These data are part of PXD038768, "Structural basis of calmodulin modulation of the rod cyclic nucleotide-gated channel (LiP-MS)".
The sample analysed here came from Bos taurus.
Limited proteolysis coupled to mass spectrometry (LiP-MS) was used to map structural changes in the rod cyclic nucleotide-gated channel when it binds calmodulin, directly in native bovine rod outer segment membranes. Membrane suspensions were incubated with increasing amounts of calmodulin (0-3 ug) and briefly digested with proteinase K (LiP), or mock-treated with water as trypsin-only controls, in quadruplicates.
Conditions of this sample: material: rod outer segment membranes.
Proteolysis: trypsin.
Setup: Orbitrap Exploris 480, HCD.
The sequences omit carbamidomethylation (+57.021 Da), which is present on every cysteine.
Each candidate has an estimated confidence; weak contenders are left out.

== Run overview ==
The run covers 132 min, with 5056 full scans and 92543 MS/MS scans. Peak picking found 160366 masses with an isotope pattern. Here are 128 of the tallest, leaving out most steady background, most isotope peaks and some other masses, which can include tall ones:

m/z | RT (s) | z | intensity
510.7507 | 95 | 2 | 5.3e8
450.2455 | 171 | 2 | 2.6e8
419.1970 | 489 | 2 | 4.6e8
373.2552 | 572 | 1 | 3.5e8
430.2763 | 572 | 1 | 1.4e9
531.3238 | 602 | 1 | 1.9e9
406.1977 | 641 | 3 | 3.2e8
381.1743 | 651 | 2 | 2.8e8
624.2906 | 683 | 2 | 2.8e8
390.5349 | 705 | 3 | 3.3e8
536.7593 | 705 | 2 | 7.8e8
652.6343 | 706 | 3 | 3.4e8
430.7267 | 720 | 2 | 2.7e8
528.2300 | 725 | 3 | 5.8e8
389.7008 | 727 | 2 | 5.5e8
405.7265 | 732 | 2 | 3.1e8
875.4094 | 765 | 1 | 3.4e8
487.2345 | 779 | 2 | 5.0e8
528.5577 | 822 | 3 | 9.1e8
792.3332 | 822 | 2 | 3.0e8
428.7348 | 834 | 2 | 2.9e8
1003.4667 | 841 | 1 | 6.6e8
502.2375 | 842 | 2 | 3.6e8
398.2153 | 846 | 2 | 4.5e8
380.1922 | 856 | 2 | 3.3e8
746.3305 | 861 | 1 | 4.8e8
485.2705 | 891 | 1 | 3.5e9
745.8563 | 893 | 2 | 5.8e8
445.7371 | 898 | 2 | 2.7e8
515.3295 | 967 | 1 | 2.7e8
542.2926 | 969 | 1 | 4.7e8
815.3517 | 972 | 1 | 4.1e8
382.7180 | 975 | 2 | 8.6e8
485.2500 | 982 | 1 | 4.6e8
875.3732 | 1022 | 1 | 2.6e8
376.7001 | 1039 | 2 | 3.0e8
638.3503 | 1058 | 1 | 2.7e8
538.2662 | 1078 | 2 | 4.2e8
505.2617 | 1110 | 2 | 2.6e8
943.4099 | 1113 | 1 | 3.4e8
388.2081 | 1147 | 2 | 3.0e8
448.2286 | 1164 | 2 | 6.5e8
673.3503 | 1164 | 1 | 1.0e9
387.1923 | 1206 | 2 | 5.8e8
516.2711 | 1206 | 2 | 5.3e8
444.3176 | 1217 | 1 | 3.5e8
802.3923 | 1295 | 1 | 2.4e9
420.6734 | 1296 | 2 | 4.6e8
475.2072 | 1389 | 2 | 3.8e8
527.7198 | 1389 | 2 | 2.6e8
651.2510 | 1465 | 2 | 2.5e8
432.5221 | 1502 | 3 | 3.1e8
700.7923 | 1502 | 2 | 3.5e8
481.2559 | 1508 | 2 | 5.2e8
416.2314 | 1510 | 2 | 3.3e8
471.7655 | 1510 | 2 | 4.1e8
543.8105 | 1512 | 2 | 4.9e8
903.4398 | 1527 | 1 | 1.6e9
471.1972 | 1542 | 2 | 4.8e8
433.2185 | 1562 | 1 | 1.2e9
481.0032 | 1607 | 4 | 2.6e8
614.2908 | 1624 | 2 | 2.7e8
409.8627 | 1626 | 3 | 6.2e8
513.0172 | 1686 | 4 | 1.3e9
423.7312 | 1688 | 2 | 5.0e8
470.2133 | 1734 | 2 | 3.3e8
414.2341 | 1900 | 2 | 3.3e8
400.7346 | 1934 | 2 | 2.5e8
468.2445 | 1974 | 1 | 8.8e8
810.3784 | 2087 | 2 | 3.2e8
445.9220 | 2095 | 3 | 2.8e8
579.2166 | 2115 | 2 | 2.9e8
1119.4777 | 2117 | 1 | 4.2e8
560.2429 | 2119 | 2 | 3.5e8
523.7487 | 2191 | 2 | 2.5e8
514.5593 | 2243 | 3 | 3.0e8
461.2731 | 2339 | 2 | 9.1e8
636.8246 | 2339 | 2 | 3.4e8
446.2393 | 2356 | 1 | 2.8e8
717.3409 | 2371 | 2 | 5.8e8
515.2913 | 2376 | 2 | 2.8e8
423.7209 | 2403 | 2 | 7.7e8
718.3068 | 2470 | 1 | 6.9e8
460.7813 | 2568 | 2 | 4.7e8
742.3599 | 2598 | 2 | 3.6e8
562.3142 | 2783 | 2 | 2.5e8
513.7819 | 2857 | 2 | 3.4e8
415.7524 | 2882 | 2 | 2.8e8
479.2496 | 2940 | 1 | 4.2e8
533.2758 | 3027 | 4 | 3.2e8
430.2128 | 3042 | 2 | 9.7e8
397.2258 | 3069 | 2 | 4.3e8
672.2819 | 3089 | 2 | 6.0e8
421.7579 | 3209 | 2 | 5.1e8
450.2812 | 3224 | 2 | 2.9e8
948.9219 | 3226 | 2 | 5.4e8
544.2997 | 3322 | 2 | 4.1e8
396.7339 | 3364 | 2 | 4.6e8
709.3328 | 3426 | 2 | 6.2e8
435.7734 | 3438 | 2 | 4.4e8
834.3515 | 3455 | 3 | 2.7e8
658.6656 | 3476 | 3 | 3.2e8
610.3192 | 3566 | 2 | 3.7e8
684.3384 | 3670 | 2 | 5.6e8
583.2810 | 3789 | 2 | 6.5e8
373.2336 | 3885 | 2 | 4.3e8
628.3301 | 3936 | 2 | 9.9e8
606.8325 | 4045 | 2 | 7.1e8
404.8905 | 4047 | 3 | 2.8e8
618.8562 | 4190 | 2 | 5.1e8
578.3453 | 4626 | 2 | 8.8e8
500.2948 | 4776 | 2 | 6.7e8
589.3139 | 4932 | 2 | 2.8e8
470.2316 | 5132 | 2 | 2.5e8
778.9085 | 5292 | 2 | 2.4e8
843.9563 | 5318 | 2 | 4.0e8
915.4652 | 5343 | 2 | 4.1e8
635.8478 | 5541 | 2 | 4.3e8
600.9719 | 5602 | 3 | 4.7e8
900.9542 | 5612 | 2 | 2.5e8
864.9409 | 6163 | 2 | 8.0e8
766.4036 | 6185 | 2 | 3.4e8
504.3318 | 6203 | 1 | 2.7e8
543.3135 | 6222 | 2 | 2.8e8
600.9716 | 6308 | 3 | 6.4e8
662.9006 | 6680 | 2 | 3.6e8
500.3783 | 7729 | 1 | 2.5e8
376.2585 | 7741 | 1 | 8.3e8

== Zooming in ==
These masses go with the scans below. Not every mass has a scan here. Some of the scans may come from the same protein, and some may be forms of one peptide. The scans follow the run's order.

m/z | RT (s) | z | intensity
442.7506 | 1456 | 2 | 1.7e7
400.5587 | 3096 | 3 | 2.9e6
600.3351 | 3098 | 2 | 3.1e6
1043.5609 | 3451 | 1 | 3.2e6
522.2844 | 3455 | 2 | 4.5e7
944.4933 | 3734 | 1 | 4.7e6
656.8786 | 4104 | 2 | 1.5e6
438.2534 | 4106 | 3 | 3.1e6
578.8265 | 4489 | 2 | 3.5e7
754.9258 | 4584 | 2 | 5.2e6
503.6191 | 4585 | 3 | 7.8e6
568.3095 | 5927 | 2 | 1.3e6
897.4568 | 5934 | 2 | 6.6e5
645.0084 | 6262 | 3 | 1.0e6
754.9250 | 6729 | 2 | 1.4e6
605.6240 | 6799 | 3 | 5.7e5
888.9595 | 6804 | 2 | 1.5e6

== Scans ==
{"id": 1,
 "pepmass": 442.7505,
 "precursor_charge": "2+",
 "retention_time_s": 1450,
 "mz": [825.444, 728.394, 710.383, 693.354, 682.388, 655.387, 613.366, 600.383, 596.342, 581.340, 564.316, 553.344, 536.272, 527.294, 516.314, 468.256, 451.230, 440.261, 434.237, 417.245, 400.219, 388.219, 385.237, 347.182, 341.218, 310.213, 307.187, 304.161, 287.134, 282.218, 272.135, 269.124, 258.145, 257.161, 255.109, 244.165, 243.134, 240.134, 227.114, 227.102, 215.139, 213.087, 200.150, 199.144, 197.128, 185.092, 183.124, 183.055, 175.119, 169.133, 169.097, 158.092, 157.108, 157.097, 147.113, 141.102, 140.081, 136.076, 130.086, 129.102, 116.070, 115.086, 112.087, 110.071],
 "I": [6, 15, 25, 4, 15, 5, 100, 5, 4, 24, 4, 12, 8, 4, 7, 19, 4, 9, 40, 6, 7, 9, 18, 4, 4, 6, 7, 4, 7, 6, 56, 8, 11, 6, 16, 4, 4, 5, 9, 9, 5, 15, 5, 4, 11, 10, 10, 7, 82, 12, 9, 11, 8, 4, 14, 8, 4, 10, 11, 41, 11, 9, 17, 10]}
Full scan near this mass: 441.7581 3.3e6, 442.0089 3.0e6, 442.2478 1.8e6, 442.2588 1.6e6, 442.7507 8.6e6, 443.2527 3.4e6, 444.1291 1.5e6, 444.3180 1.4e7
Ions assigned:
y5	613.366
y1	175.119
b2	272.135
precursor-NH3^2	434.237
b6	710.383
b5	581.340
b4	468.256
imm(R-NH3)	112.087
b2-NH3	255.109
a6	682.388
int. DP	213.087
y6	728.394
a5	553.344
int. PV-CO	169.133
y1-NH3	158.092
int. PV	197.128
int. DP-CO	185.092
a4	440.261
y1-H2O	157.108
y4	516.314
y2-NH3	287.134
y5^2	307.187
y3-NH3	400.219
y3	417.245
int. PVL	310.213
int. LE-CO	215.139
y5-NH3	596.342
y2	304.161
b5-NH3	564.316
int. LE	243.134
b4-NH3	451.230
b6-NH3	693.354
b6-NH3^2	347.182
Proposed peptides:
1) RDPVLER (confidence 0.99)
Source protein: Retinal guanylyl cyclase 1 (GUCY2D, P55203)

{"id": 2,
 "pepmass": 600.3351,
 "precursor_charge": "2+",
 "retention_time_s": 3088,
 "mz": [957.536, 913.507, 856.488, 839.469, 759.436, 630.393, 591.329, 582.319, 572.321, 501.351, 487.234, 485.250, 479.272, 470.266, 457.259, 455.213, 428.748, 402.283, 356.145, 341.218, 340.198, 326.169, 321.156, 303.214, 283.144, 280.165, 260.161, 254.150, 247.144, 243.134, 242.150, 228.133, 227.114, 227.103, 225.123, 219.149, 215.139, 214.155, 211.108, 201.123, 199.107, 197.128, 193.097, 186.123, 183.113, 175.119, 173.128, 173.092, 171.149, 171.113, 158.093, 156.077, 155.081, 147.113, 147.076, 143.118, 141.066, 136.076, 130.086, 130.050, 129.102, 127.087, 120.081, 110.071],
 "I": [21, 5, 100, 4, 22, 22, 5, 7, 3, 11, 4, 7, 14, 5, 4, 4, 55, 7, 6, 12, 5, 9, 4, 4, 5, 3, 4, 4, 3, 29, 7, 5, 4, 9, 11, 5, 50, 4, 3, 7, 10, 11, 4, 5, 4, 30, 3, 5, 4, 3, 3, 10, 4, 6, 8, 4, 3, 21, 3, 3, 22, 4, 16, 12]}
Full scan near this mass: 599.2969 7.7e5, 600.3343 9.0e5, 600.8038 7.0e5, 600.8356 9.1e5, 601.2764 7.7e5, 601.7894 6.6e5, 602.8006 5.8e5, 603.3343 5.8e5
Ions assigned:
y7	856.488
y7^2	428.748
a2	215.139
y1	175.119
b2	243.134
y5	630.393
y6	759.436
y8	957.536
y8^2	479.272
y4	501.351
b2-H2O	225.123
int. TP	199.107
b3-H2O	326.169
int. PE	227.103
y3	402.283
int. PEE	356.145
y8-H2O^2	470.266
precursor-H2O^2	591.329
y7-NH3	839.469
int. PEEV	455.213
y2	303.214
int. TP-CO	171.113
y1-NH3	158.093
Proposed peptides:
1) ELTPEEVVKR (confidence 0.99)
Source protein: Retinal guanylyl cyclase 1 (GUCY2D, P55203)

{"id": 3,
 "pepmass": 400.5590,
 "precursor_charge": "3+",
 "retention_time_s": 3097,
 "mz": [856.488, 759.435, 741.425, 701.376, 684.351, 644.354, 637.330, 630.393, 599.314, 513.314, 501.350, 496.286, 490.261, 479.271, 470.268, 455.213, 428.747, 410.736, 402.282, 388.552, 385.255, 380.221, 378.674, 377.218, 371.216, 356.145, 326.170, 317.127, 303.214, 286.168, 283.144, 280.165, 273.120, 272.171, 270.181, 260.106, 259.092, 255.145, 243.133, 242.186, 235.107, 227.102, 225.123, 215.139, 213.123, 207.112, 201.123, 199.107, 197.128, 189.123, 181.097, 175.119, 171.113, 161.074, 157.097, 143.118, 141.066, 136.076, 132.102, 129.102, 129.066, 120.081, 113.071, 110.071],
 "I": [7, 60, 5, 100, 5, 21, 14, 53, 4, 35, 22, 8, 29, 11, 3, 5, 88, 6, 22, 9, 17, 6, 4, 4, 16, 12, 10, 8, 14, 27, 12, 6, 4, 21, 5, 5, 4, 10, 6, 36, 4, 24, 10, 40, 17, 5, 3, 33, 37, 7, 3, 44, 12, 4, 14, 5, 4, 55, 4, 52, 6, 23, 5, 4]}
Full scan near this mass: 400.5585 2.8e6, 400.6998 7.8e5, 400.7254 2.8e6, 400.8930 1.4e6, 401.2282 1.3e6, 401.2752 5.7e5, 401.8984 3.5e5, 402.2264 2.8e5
Same neutral mass as scan 2, at another charge and at about the same time. Recurring here: scan 2's y2, y3, y4, y5, y6, y7, y7^2 and y8^2.
Ions assigned:
y7^2	428.747
y6	759.435
y5	630.393
y1	175.119
a2	215.139
y7^3	286.168
y3	402.282
y4	501.350
y3-NH3	385.255
y6-H2O^2	371.216
y2	303.214
int. PEE	356.145
y8^2	479.271
b3-H2O	326.170
b2-H2O	225.123
y7	856.488
y6^2	380.221
b2	243.133
int. PEEV	455.213
y6-H2O	741.425
y8-H2O^2	470.268
Proposed peptides:
1) ELTPEEVVKR (confidence 0.99)
Source protein: Retinal guanylyl cyclase 1 (GUCY2D, P55203)

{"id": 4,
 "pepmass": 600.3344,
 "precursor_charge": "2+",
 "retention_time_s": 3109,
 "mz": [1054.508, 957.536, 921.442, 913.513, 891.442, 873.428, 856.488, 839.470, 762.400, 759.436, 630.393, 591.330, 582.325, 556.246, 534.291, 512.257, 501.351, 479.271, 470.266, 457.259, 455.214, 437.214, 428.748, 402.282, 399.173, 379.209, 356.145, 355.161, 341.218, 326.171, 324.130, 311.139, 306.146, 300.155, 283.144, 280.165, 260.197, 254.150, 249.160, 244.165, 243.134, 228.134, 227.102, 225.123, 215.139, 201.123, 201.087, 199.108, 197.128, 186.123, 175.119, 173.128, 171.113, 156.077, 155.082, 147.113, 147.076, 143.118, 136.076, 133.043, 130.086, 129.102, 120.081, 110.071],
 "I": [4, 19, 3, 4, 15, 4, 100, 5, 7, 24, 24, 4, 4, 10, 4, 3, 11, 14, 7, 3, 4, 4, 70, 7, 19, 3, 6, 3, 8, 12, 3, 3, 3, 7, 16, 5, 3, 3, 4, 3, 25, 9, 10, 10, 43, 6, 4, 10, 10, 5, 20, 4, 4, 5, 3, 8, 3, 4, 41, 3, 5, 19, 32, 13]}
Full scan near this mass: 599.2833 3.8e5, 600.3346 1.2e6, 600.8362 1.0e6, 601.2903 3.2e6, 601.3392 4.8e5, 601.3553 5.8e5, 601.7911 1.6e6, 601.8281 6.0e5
Same neutral mass as scan 3, in a different charge state and at about the same time. The peaks in common include that scan's y1, y3, y4, y5, y6, y7, y7^2 and y8^2.
Ions assigned:
y7	856.488
y7^2	428.748
a2	215.139
b2	243.134
y6	759.436
y5	630.393
y1	175.119
y8	957.536
y8^2	479.271
b3-H2O	326.171
y4	501.351
b2-H2O	225.123
int. TP	199.108
int. PE	227.102
y8-H2O^2	470.266
y3	402.282
int. PEE	356.145
y7-NH3	839.470
int. PEEV	455.214
precursor-H2O^2	591.330
int. TP-CO	171.113
Proposed peptides:
1) ELTPEEVVKR (confidence 0.99)
Source protein: Retinal guanylyl cyclase 1 (GUCY2D, P55203)

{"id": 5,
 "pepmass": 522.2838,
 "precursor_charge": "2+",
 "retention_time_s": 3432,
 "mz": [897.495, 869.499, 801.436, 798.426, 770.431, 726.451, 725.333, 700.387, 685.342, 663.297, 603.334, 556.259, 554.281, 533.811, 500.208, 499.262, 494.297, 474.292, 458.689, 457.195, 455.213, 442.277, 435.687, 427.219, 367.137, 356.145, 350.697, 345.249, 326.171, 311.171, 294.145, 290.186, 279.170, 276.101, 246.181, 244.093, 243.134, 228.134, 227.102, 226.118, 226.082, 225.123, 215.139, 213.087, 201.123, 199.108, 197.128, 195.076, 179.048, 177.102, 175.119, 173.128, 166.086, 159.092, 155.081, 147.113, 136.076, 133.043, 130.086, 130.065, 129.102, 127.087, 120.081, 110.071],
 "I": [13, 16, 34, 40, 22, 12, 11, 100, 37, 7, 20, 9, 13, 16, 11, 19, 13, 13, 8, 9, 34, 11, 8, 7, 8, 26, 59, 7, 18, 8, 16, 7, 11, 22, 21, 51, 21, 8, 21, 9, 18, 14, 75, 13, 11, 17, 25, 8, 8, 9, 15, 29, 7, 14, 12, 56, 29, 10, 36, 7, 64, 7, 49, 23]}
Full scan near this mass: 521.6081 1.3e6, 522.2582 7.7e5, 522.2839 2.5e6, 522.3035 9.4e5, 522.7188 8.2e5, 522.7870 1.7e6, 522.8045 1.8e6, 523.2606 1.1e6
Compared with scan 4, the neutral mass is about 156.10 Da lighter. The peaks in common include scan 4's b2. Shifted by that mass: that scan's y3 to 246.181 (y2 here), y4 to 345.249 (y3 here), y5 to 474.292 (y4 here), y6 to 603.334 (y5 here), y7 to 700.387 (y6 here).
Ions assigned:
y6	700.387
a2	215.139
y1-H2O	129.102
y6^2	350.697
y1	147.113
y1-NH3	130.086
int. PEEV	455.213
y7	801.436
int. PEE	356.145
y2	246.181
b2	243.134
y5	603.334
b3-H2O	326.171
b2-H2O	225.123
int. PEEVV	554.281
y8-NH3	897.495
y4	474.292
int. TPEE	457.195
y3	345.249
Proposed peptides:
1) ELTPEEVVK (confidence 0.99)
Source protein: Retinal guanylyl cyclase 1 (GUCY2D, P55203)

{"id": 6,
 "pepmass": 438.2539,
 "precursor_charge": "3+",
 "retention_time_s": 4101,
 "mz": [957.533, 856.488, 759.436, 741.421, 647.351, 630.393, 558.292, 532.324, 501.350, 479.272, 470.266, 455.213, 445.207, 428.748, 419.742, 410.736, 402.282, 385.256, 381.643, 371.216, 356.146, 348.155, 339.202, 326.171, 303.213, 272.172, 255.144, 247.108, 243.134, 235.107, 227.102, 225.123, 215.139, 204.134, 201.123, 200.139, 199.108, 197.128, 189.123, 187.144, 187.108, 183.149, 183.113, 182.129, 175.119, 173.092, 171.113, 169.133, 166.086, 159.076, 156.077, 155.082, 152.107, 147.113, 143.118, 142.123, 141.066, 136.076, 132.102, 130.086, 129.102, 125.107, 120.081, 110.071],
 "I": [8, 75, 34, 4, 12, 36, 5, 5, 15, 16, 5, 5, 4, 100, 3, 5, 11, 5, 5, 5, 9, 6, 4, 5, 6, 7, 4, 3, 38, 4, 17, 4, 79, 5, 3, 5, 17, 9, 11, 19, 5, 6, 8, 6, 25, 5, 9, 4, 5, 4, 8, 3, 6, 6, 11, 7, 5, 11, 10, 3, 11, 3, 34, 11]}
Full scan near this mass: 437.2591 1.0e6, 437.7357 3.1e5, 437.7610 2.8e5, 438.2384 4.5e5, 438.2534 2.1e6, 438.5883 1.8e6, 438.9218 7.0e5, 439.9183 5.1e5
Compared with scan 2, the neutral mass is about 113.08 Da heavier. The peaks in common include that scan's y3, y4, y5, y6, y7, y7^2, y8 and y8^2.
Ions assigned:
y7^2	428.748
a2	215.139
y7	856.488
b2	243.134
y5	630.393
y6	759.436
y1	175.119
int. PE	227.102
int. TP	199.108
y8^2	479.272
y4	501.350
y3	402.282
int. TP-CO	171.113
int. PEE	356.146
y8	957.533
y2	303.213
y3-NH3	385.256
y6-H2O^2	371.216
int. PEEV	455.213
y8-H2O^2	470.266
b2-H2O	225.123
y6-H2O	741.421
y7-H2O^2	419.742
Proposed peptides:
1) LELTPEEVVKR (confidence 0.99)
Source protein: Retinal guanylyl cyclase 1 (GUCY2D, P55203)

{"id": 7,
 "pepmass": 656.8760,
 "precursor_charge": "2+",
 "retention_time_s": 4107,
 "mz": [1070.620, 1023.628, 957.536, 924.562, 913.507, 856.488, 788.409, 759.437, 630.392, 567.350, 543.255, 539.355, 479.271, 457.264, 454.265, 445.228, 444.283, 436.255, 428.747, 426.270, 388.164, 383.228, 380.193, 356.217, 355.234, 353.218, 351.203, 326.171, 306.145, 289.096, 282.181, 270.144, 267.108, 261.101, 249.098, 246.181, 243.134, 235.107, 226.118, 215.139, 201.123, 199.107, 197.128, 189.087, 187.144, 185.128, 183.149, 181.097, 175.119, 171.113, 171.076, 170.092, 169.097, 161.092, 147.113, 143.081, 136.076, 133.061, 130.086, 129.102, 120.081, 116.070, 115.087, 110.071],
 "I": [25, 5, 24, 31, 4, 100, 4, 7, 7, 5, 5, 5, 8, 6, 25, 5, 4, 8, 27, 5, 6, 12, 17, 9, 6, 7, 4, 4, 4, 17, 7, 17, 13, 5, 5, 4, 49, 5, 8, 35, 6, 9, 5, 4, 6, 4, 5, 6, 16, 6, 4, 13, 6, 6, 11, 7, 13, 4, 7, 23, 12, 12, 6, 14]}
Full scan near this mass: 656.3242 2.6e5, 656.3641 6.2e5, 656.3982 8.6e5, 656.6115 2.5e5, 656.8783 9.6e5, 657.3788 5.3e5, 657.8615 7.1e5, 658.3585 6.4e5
The same neutral mass as scan 6, at another charge and at about the same time. The peaks in common include that scan's b2, y1, y5, y6, y7, y7^2, y8 and y8^2.
Ions assigned:
y7	856.488
b2	243.134
a2	215.139
y7^2	428.747
y9	1070.620
y8	957.536
y1	175.119
b3	356.217
int. TP	199.107
y8^2	479.271
y5	630.392
y6	759.437
int. TP-CO	171.113
b4	457.264
int. TP-H2O	181.097
Proposed peptides:
1) LELTPEEVVKR (confidence 0.99)
Source protein: Retinal guanylyl cyclase 1 (GUCY2D, P55203)

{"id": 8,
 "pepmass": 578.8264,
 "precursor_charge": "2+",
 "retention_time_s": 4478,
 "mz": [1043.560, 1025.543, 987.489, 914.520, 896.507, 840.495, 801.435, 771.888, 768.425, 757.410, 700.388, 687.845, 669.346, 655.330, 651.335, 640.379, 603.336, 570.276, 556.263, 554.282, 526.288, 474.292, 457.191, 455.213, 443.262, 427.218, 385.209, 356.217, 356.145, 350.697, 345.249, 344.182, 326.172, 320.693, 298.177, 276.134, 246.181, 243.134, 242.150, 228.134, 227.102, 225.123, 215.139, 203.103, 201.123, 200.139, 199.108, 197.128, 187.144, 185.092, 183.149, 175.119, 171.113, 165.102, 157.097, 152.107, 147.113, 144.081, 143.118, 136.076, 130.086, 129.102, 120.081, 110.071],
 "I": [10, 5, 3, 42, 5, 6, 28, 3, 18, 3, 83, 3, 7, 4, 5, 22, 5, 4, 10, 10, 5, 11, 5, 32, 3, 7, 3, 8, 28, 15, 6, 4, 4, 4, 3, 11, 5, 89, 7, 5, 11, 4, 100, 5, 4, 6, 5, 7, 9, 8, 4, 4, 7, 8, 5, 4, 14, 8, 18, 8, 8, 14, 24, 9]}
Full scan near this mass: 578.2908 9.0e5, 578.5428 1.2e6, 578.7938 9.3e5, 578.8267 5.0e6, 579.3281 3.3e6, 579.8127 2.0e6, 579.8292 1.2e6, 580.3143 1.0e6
Compared with scan 5, this peptide measures about 113.09 Da heavier. The peaks in common include scan 5's y1, y2, y3, y4, y5, y6, y6^2 and y7. Moved by the same mass: scan 5's b2 to 356.217 (b3 here).
Ions assigned:
a2	215.139
b2	243.134
y6	700.388
y8	914.520
int. PEEV	455.213
y7	801.435
int. PEE	356.145
y6^2	350.697
y1-H2O	129.102
y1	147.113
y4	474.292
int. PE	227.102
y9	1043.560
int. PEEVV	554.282
y1-NH3	130.086
b3	356.217
int. TP-CO	171.113
y3	345.249
y8-H2O	896.507
y2	246.181
y9-H2O	1025.543
y5	603.336
int. TP	199.108
int. TPEE	457.191
b2-H2O	225.123
int. ELT-H2O	326.172
int. ELT	344.182
Proposed peptides:
1) LELTPEEVVK (confidence 0.99)
Source protein: Retinal guanylyl cyclase 1 (GUCY2D, P55203)

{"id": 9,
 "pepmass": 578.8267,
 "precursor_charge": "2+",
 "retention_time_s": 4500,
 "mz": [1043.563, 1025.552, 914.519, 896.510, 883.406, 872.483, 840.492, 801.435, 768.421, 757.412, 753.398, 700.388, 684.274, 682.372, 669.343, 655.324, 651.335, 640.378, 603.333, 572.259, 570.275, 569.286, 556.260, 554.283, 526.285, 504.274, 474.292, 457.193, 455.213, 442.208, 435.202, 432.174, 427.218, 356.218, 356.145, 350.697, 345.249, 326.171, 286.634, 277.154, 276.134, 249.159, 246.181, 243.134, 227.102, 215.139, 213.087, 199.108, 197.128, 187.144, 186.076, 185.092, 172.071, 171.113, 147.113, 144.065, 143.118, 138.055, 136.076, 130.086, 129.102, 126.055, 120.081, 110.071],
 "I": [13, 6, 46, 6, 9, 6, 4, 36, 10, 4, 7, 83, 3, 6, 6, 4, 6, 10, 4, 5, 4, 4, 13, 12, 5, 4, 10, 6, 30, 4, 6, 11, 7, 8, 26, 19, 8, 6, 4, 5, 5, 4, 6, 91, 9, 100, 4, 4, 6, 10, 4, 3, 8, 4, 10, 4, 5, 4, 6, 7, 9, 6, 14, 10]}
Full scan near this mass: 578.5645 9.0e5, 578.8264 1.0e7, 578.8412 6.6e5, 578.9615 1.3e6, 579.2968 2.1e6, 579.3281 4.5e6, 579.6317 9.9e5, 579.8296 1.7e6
Same precursor as scan 8 and at about the same time. The peaks in common include that scan's y3, y4, y5, y6, y6^2, y7, y8 and y9.
Ions assigned:
a2	215.139
b2	243.134
y6	700.388
y8	914.519
y7	801.435
int. PEEV	455.213
int. PEE	356.145
y6^2	350.697
y9	1043.563
int. PEEVV	554.283
y4	474.292
y1	147.113
y1-H2O	129.102
int. PE	227.102
b3	356.218
y3	345.249
y1-NH3	130.086
y2	246.181
y8-H2O	896.510
int. TPEE	457.193
y6-H2O	682.372
y9-H2O	1025.552
y5	603.333
int. TP	199.108
int. TP-CO	171.113
Proposed peptides:
1) LELTPEEVVK (confidence 0.99)
Source protein: Retinal guanylyl cyclase 1 (GUCY2D, P55203)

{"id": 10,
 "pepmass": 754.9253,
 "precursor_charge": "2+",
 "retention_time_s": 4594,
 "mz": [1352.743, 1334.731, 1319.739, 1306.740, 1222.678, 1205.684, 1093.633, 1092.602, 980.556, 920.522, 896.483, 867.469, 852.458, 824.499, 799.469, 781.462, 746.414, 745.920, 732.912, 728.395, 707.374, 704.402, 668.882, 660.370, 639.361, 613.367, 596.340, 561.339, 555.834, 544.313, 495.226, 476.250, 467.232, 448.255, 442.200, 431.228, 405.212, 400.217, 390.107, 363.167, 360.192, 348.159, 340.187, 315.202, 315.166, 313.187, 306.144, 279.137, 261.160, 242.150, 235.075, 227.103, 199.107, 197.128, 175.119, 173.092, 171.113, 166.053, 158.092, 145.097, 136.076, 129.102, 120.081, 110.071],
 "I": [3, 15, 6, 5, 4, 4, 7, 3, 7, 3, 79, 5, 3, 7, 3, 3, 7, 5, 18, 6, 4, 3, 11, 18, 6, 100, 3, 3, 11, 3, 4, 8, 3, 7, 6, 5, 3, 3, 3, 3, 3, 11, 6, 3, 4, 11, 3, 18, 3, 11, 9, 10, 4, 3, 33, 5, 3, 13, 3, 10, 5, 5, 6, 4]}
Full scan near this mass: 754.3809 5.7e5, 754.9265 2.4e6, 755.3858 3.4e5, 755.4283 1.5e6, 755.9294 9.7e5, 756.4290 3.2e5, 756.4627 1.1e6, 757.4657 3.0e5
Relative to scan 1, the neutral mass is about 624.35 Da heavier. Shared peaks include scan 1's y1, y5 and y6. Shifted by that mass: that scan's b2 to 896.483 (b8 here), b4 to 1092.602 (b10 here), b5 to 1205.684 (b11 here), b6 to 1334.731 (b12 here).
Ions assigned:
y5	613.367
b8	896.483
y1	175.119
y11-NH3^2	660.370
b12	1334.731
a3	242.150
y11^2	668.882
y9^2	555.834
int. PE	227.103
a2	145.097
y9-NH3	1093.633
precursor-NH3^2	746.414
y8-NH3	980.556
y11-NH3	1319.739
int. PEL	340.187
y6	728.395
a12	1306.740
precursor-H2O^2	745.920
b2	173.092
y7-NH3	867.469
int. PE-CO	199.107
y10-NH3	1222.678
b11	1205.684
y12^2	704.402
b10	1092.602
y5-NH3	596.340
b7	781.462
int. PV	197.128
y3-NH3	400.217
y1-NH3	158.092
Proposed peptides:
1) TAPELLRDPVLER (confidence 0.99)
Source protein: Retinal guanylyl cyclase 1 (GUCY2D, P55203)

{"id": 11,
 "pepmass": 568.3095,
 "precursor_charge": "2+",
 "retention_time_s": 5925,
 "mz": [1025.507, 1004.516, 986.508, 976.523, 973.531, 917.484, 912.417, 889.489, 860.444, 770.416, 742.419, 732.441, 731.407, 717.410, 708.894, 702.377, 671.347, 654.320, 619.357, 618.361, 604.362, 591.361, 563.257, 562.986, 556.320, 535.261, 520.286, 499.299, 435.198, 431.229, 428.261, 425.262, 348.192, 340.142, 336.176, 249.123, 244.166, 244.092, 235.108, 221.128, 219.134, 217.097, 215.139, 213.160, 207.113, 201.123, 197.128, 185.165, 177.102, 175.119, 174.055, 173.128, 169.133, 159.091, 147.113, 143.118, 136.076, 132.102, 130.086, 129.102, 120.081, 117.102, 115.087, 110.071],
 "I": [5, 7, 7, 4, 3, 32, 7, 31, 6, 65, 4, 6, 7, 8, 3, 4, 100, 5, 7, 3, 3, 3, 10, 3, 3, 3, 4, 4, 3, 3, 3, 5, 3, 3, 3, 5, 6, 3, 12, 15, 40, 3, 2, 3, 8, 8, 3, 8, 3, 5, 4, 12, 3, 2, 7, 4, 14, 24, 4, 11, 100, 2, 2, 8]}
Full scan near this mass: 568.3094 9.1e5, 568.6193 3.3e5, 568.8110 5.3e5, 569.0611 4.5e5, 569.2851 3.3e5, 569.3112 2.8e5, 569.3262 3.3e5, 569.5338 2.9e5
Ions assigned:
b7	671.347
imm(F)	120.081
b8	770.416
y2	219.134
b9	917.484
a9	889.489
y1	132.102
int. FS	235.108
int. FS-CO	207.113
y2-H2O	201.123
b10	1004.516
b10-H2O	986.508
b7-NH3	654.320
b5	499.299
a10	976.523
a8	742.419
int. TL-H2O	197.128
b6	556.320
b4	428.261
b7^2	336.176
int. FS-H2O	217.097
y3-H2O	348.192
int. AGD	244.092
int. TL	215.139
Proposed peptides:
1) RGTLAGDVFSL (confidence 0.99)
Source protein: Retinal guanylyl cyclase 1 (GUCY2D, P55203)

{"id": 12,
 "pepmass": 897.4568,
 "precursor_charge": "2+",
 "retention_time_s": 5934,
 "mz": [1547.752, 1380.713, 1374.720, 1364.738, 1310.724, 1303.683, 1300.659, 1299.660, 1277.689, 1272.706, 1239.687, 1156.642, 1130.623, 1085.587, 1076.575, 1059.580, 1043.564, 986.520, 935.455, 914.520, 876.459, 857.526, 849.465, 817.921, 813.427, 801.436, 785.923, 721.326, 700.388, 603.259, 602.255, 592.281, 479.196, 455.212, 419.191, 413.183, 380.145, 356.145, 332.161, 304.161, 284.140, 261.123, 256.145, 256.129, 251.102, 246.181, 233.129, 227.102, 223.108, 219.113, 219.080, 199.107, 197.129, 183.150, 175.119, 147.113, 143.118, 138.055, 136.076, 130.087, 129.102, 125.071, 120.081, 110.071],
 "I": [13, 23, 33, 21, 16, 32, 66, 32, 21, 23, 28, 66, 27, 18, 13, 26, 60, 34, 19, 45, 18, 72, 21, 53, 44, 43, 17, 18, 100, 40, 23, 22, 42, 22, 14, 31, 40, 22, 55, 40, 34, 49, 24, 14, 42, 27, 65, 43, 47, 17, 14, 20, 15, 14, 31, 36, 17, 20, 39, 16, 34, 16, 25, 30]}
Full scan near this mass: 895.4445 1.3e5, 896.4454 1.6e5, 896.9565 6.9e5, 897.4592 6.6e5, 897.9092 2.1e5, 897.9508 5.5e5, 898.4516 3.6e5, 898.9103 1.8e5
Ions assigned:
y6	700.388
y10	1156.642
y9	1043.564
int. APY	332.161
y14^2	817.921
y8	914.520
y7	801.436
int. PYAM[Oxidation]	479.196
imm(Y)	136.076
y1	147.113
y1-H2O	129.102
y12	1374.720
y11	1303.683
y11-CH4SO	1239.687
y2	246.181
int. PEEV	455.212
int. PEE	356.145
int. PYAM[Oxidation]L	592.281
int. PYAM[Oxidation]LE	721.326
y14-CH4SO^2	785.923
y12-CH4SO	1310.724
y1-NH3	130.087
b3	256.129
b4	419.191
Proposed peptides:
1) SAPYAM[Oxidation]LELTPEEVVK via the M+1 peak (confidence 0.99)
Source protein: Retinal guanylyl cyclase 1 (GUCY2D, P55203)

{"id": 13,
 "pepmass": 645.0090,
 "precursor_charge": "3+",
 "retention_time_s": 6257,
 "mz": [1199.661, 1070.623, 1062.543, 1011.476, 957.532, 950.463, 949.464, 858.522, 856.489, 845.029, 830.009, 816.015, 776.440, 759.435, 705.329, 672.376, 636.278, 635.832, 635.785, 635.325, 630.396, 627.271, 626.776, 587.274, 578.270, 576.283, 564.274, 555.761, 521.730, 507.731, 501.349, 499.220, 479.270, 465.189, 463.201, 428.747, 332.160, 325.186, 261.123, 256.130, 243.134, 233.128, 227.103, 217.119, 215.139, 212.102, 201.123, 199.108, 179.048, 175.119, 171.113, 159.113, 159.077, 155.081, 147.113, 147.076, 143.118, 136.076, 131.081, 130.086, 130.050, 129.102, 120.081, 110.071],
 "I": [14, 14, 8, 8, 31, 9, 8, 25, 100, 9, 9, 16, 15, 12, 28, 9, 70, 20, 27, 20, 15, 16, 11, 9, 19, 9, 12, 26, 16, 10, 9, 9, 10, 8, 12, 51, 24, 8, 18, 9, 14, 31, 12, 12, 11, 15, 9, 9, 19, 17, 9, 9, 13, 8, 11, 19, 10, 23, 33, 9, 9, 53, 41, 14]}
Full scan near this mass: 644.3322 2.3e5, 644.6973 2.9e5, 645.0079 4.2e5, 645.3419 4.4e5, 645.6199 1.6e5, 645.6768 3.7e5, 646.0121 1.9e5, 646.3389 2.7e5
Compared with scan 6, the neutral mass is about 620.27 Da heavier. The peaks in common include that scan's y1, y4, y5, y6, y7, y7^2, y8 and y8^2.
Ions assigned:
y7	856.489
y7^2	428.747
a2	131.081
y8	957.532
int. PYAMLE	705.329
int. APY	332.160
imm(Y)	136.076
y1	175.119
y5	630.396
y10	1199.661
y9	1070.623
b2	159.077
y6	759.435
int. PYAM	463.201
y8^2	479.270
int. PYAML	576.283
y4	501.349
b3	256.130
Proposed peptides:
1) SAPYAMLELTPEEVVKR (confidence 0.99)
Source protein: Retinal guanylyl cyclase 1 (GUCY2D, P55203)

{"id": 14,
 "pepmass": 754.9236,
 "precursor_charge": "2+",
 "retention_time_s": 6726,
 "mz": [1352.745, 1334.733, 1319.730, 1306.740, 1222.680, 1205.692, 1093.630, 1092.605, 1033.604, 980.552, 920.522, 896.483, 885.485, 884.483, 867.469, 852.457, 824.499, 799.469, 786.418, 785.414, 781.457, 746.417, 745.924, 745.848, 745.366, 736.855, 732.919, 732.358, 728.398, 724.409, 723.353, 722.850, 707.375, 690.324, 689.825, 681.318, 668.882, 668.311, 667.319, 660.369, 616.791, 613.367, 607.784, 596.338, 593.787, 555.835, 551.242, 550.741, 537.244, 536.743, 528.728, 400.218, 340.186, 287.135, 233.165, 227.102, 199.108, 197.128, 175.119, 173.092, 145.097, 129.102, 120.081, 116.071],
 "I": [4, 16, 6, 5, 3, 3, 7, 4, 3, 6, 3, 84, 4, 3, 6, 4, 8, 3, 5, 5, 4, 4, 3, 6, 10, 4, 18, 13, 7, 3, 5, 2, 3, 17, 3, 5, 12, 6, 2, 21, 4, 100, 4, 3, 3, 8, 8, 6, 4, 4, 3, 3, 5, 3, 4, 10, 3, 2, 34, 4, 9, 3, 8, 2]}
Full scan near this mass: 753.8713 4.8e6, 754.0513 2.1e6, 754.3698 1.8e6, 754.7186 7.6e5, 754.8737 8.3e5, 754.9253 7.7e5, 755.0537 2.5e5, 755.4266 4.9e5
Same precursor as scan 10, but 36 min later. The peaks in common include that scan's b10, b11, b12, y1, y5, y6, y9^2 and y11^2.
Ions assigned:
y5	613.367
b8	896.483
y1	175.119
y11-NH3^2	660.369
b12	1334.733
y11^2	668.882
int. PE	227.102
a2	145.097
y9^2	555.835
y6	728.398
y9-NH3	1093.630
y11-NH3	1319.730
y8-NH3	980.552
y7-NH3	867.469
int. PEL	340.186
a12	1306.740
b2	173.092
b10	1092.605
precursor-NH3^2	746.417
b7	781.457
int. PE-CO	199.108
y3-NH3	400.218
precursor-H2O^2	745.924
b11	1205.692
y2-NH3	287.135
y10-NH3	1222.680
y5-NH3	596.338
int. PV	197.128
Proposed peptides:
1) TAPELLRDPVLER (confidence 0.99)
Source protein: Retinal guanylyl cyclase 1 (GUCY2D, P55203)

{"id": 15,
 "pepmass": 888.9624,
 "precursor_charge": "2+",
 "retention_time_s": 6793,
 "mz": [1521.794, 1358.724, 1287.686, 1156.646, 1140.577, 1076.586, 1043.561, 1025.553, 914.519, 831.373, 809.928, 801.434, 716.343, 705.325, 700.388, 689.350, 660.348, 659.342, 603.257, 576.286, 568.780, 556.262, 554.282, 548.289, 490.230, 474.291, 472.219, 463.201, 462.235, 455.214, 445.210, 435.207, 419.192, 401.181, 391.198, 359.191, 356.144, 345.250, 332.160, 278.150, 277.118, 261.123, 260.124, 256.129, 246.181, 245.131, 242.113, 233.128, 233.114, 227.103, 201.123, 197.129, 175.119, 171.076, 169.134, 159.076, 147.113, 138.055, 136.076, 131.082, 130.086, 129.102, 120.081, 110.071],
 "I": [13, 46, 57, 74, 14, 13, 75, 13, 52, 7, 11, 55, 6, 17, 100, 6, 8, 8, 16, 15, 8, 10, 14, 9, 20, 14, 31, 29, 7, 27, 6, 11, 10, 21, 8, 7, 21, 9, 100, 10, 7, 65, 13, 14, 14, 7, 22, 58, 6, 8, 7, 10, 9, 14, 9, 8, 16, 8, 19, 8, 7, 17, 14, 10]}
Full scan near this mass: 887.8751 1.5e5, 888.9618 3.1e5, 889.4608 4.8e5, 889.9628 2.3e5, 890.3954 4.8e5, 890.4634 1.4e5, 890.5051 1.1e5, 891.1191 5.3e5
Relative to scan 13, this peptide measures about 156.09 Da lighter. The peaks in common include scan 13's b2 and b3. Shifted by that mass: that scan's y4 to 345.250 (y3 here), y5 to 474.291 (y4 here), y7 to 700.388 (y6 here), y8 to 801.434 (y7 here), y9 to 914.519 (y8 here).
Ions assigned:
y6	700.388
int. APY	332.160
y9	1043.561
y10	1156.646
int. PY	261.123
int. PY-CO	233.128
y11	1287.686
y7	801.434
y8	914.519
y12	1358.724
b5-H2O	472.219
int. PYAM	463.201
int. PEEV	455.214
int. PEE	356.144
b4-H2O	401.181
b5	490.230
imm(Y)	136.076
y1-H2O	129.102
int. PYAMLE	705.325
y1	147.113
b6-H2O	603.257
int. PYAML	576.286
int. PEEVV	554.282
y2	246.181
b3	256.129
y4	474.291
y9-H2O	1025.553
y13	1521.794
y14^2	809.928
b4	419.192
y3	345.250
b2	159.076
a2	131.082
int. PE	227.103
a4	391.198
int. ML	245.131
a5	462.235
y1-NH3	130.086
b7-H2O	716.343
int. AMLE	445.210
Proposed peptides:
1) SAPYAMLELTPEEVVK (confidence 0.99)
Source protein: Retinal guanylyl cyclase 1 (GUCY2D, P55203)

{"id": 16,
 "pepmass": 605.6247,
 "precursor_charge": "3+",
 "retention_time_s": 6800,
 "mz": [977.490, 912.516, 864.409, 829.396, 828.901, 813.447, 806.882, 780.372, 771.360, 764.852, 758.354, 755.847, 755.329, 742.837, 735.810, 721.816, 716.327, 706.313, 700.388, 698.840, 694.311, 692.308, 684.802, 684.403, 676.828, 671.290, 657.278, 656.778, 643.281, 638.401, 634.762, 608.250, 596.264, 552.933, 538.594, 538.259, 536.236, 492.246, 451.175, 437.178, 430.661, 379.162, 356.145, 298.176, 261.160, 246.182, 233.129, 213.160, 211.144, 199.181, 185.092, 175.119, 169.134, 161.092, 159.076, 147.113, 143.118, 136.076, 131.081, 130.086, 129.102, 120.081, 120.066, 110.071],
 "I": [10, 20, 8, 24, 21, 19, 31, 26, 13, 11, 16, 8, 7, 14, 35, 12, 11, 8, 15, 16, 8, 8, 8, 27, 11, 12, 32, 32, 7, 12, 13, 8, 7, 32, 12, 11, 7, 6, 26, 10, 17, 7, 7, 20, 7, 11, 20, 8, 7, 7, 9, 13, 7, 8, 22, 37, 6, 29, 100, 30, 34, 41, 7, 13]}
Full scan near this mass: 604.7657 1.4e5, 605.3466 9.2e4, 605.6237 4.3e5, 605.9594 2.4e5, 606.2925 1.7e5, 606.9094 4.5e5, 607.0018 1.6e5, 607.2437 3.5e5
Ions assigned:
a2	131.081
y1	147.113
y1-H2O	129.102
y14^3	552.933
y1-NH3	130.086
imm(Y)	136.076
y13^2	780.372
y14^2 isotope	829.396
b2	159.076
y14^2	828.901
y12^2	698.840
y6	700.388
y13-H2O^2	771.360
y2	246.182
y15^2	864.409
int. PEE	356.145
Proposed peptides:
1) SAPYAMLELTPEEVVK + a calcium ion in place of two protons (+37.947 Da) (site open) (confidence 0.40)
2) another sequence or form (confidence 0.60)
Source protein: Retinal guanylyl cyclase 1 (GUCY2D, P55203), if the peptide is right

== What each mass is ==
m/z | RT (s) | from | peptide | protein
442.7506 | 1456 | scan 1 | RDPVLER | GUCY2D
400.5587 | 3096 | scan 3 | ELTPEEVVKR | GUCY2D
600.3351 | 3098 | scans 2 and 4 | ELTPEEVVKR | GUCY2D
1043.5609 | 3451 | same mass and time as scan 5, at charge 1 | ELTPEEVVK | GUCY2D
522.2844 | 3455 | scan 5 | ELTPEEVVK | GUCY2D
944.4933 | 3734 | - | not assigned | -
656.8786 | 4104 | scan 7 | LELTPEEVVKR | GUCY2D
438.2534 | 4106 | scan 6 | LELTPEEVVKR | GUCY2D
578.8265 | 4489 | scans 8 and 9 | LELTPEEVVK | GUCY2D
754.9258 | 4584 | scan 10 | TAPELLRDPVLER | GUCY2D
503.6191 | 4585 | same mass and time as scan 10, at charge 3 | TAPELLRDPVLER | GUCY2D
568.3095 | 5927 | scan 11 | RGTLAGDVFSL | GUCY2D
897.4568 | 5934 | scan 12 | SAPYAM[Oxidation]LELTPEEVVK via the M+1 peak | GUCY2D
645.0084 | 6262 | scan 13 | SAPYAMLELTPEEVVKR | GUCY2D
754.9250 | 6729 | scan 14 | TAPELLRDPVLER | GUCY2D
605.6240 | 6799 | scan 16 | SAPYAMLELTPEEVVK with a calcium ion in place of two protons (+37.947 Da) (unlocalised) (only a guess) | GUCY2D, if the peptide is right
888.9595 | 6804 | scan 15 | SAPYAMLELTPEEVVK | GUCY2D

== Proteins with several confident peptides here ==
- Scans 1, 2, 3, 4, 5, 6, 7, 8, 9, 10, 11, 12, 13, 14 and 15: 9 peptides of Retinal guanylyl cyclase 1 (GUCY2D, P55203). These scans cover residues 714-737 and 748-764 of its 1110 residues. Scan 16 may belong here too.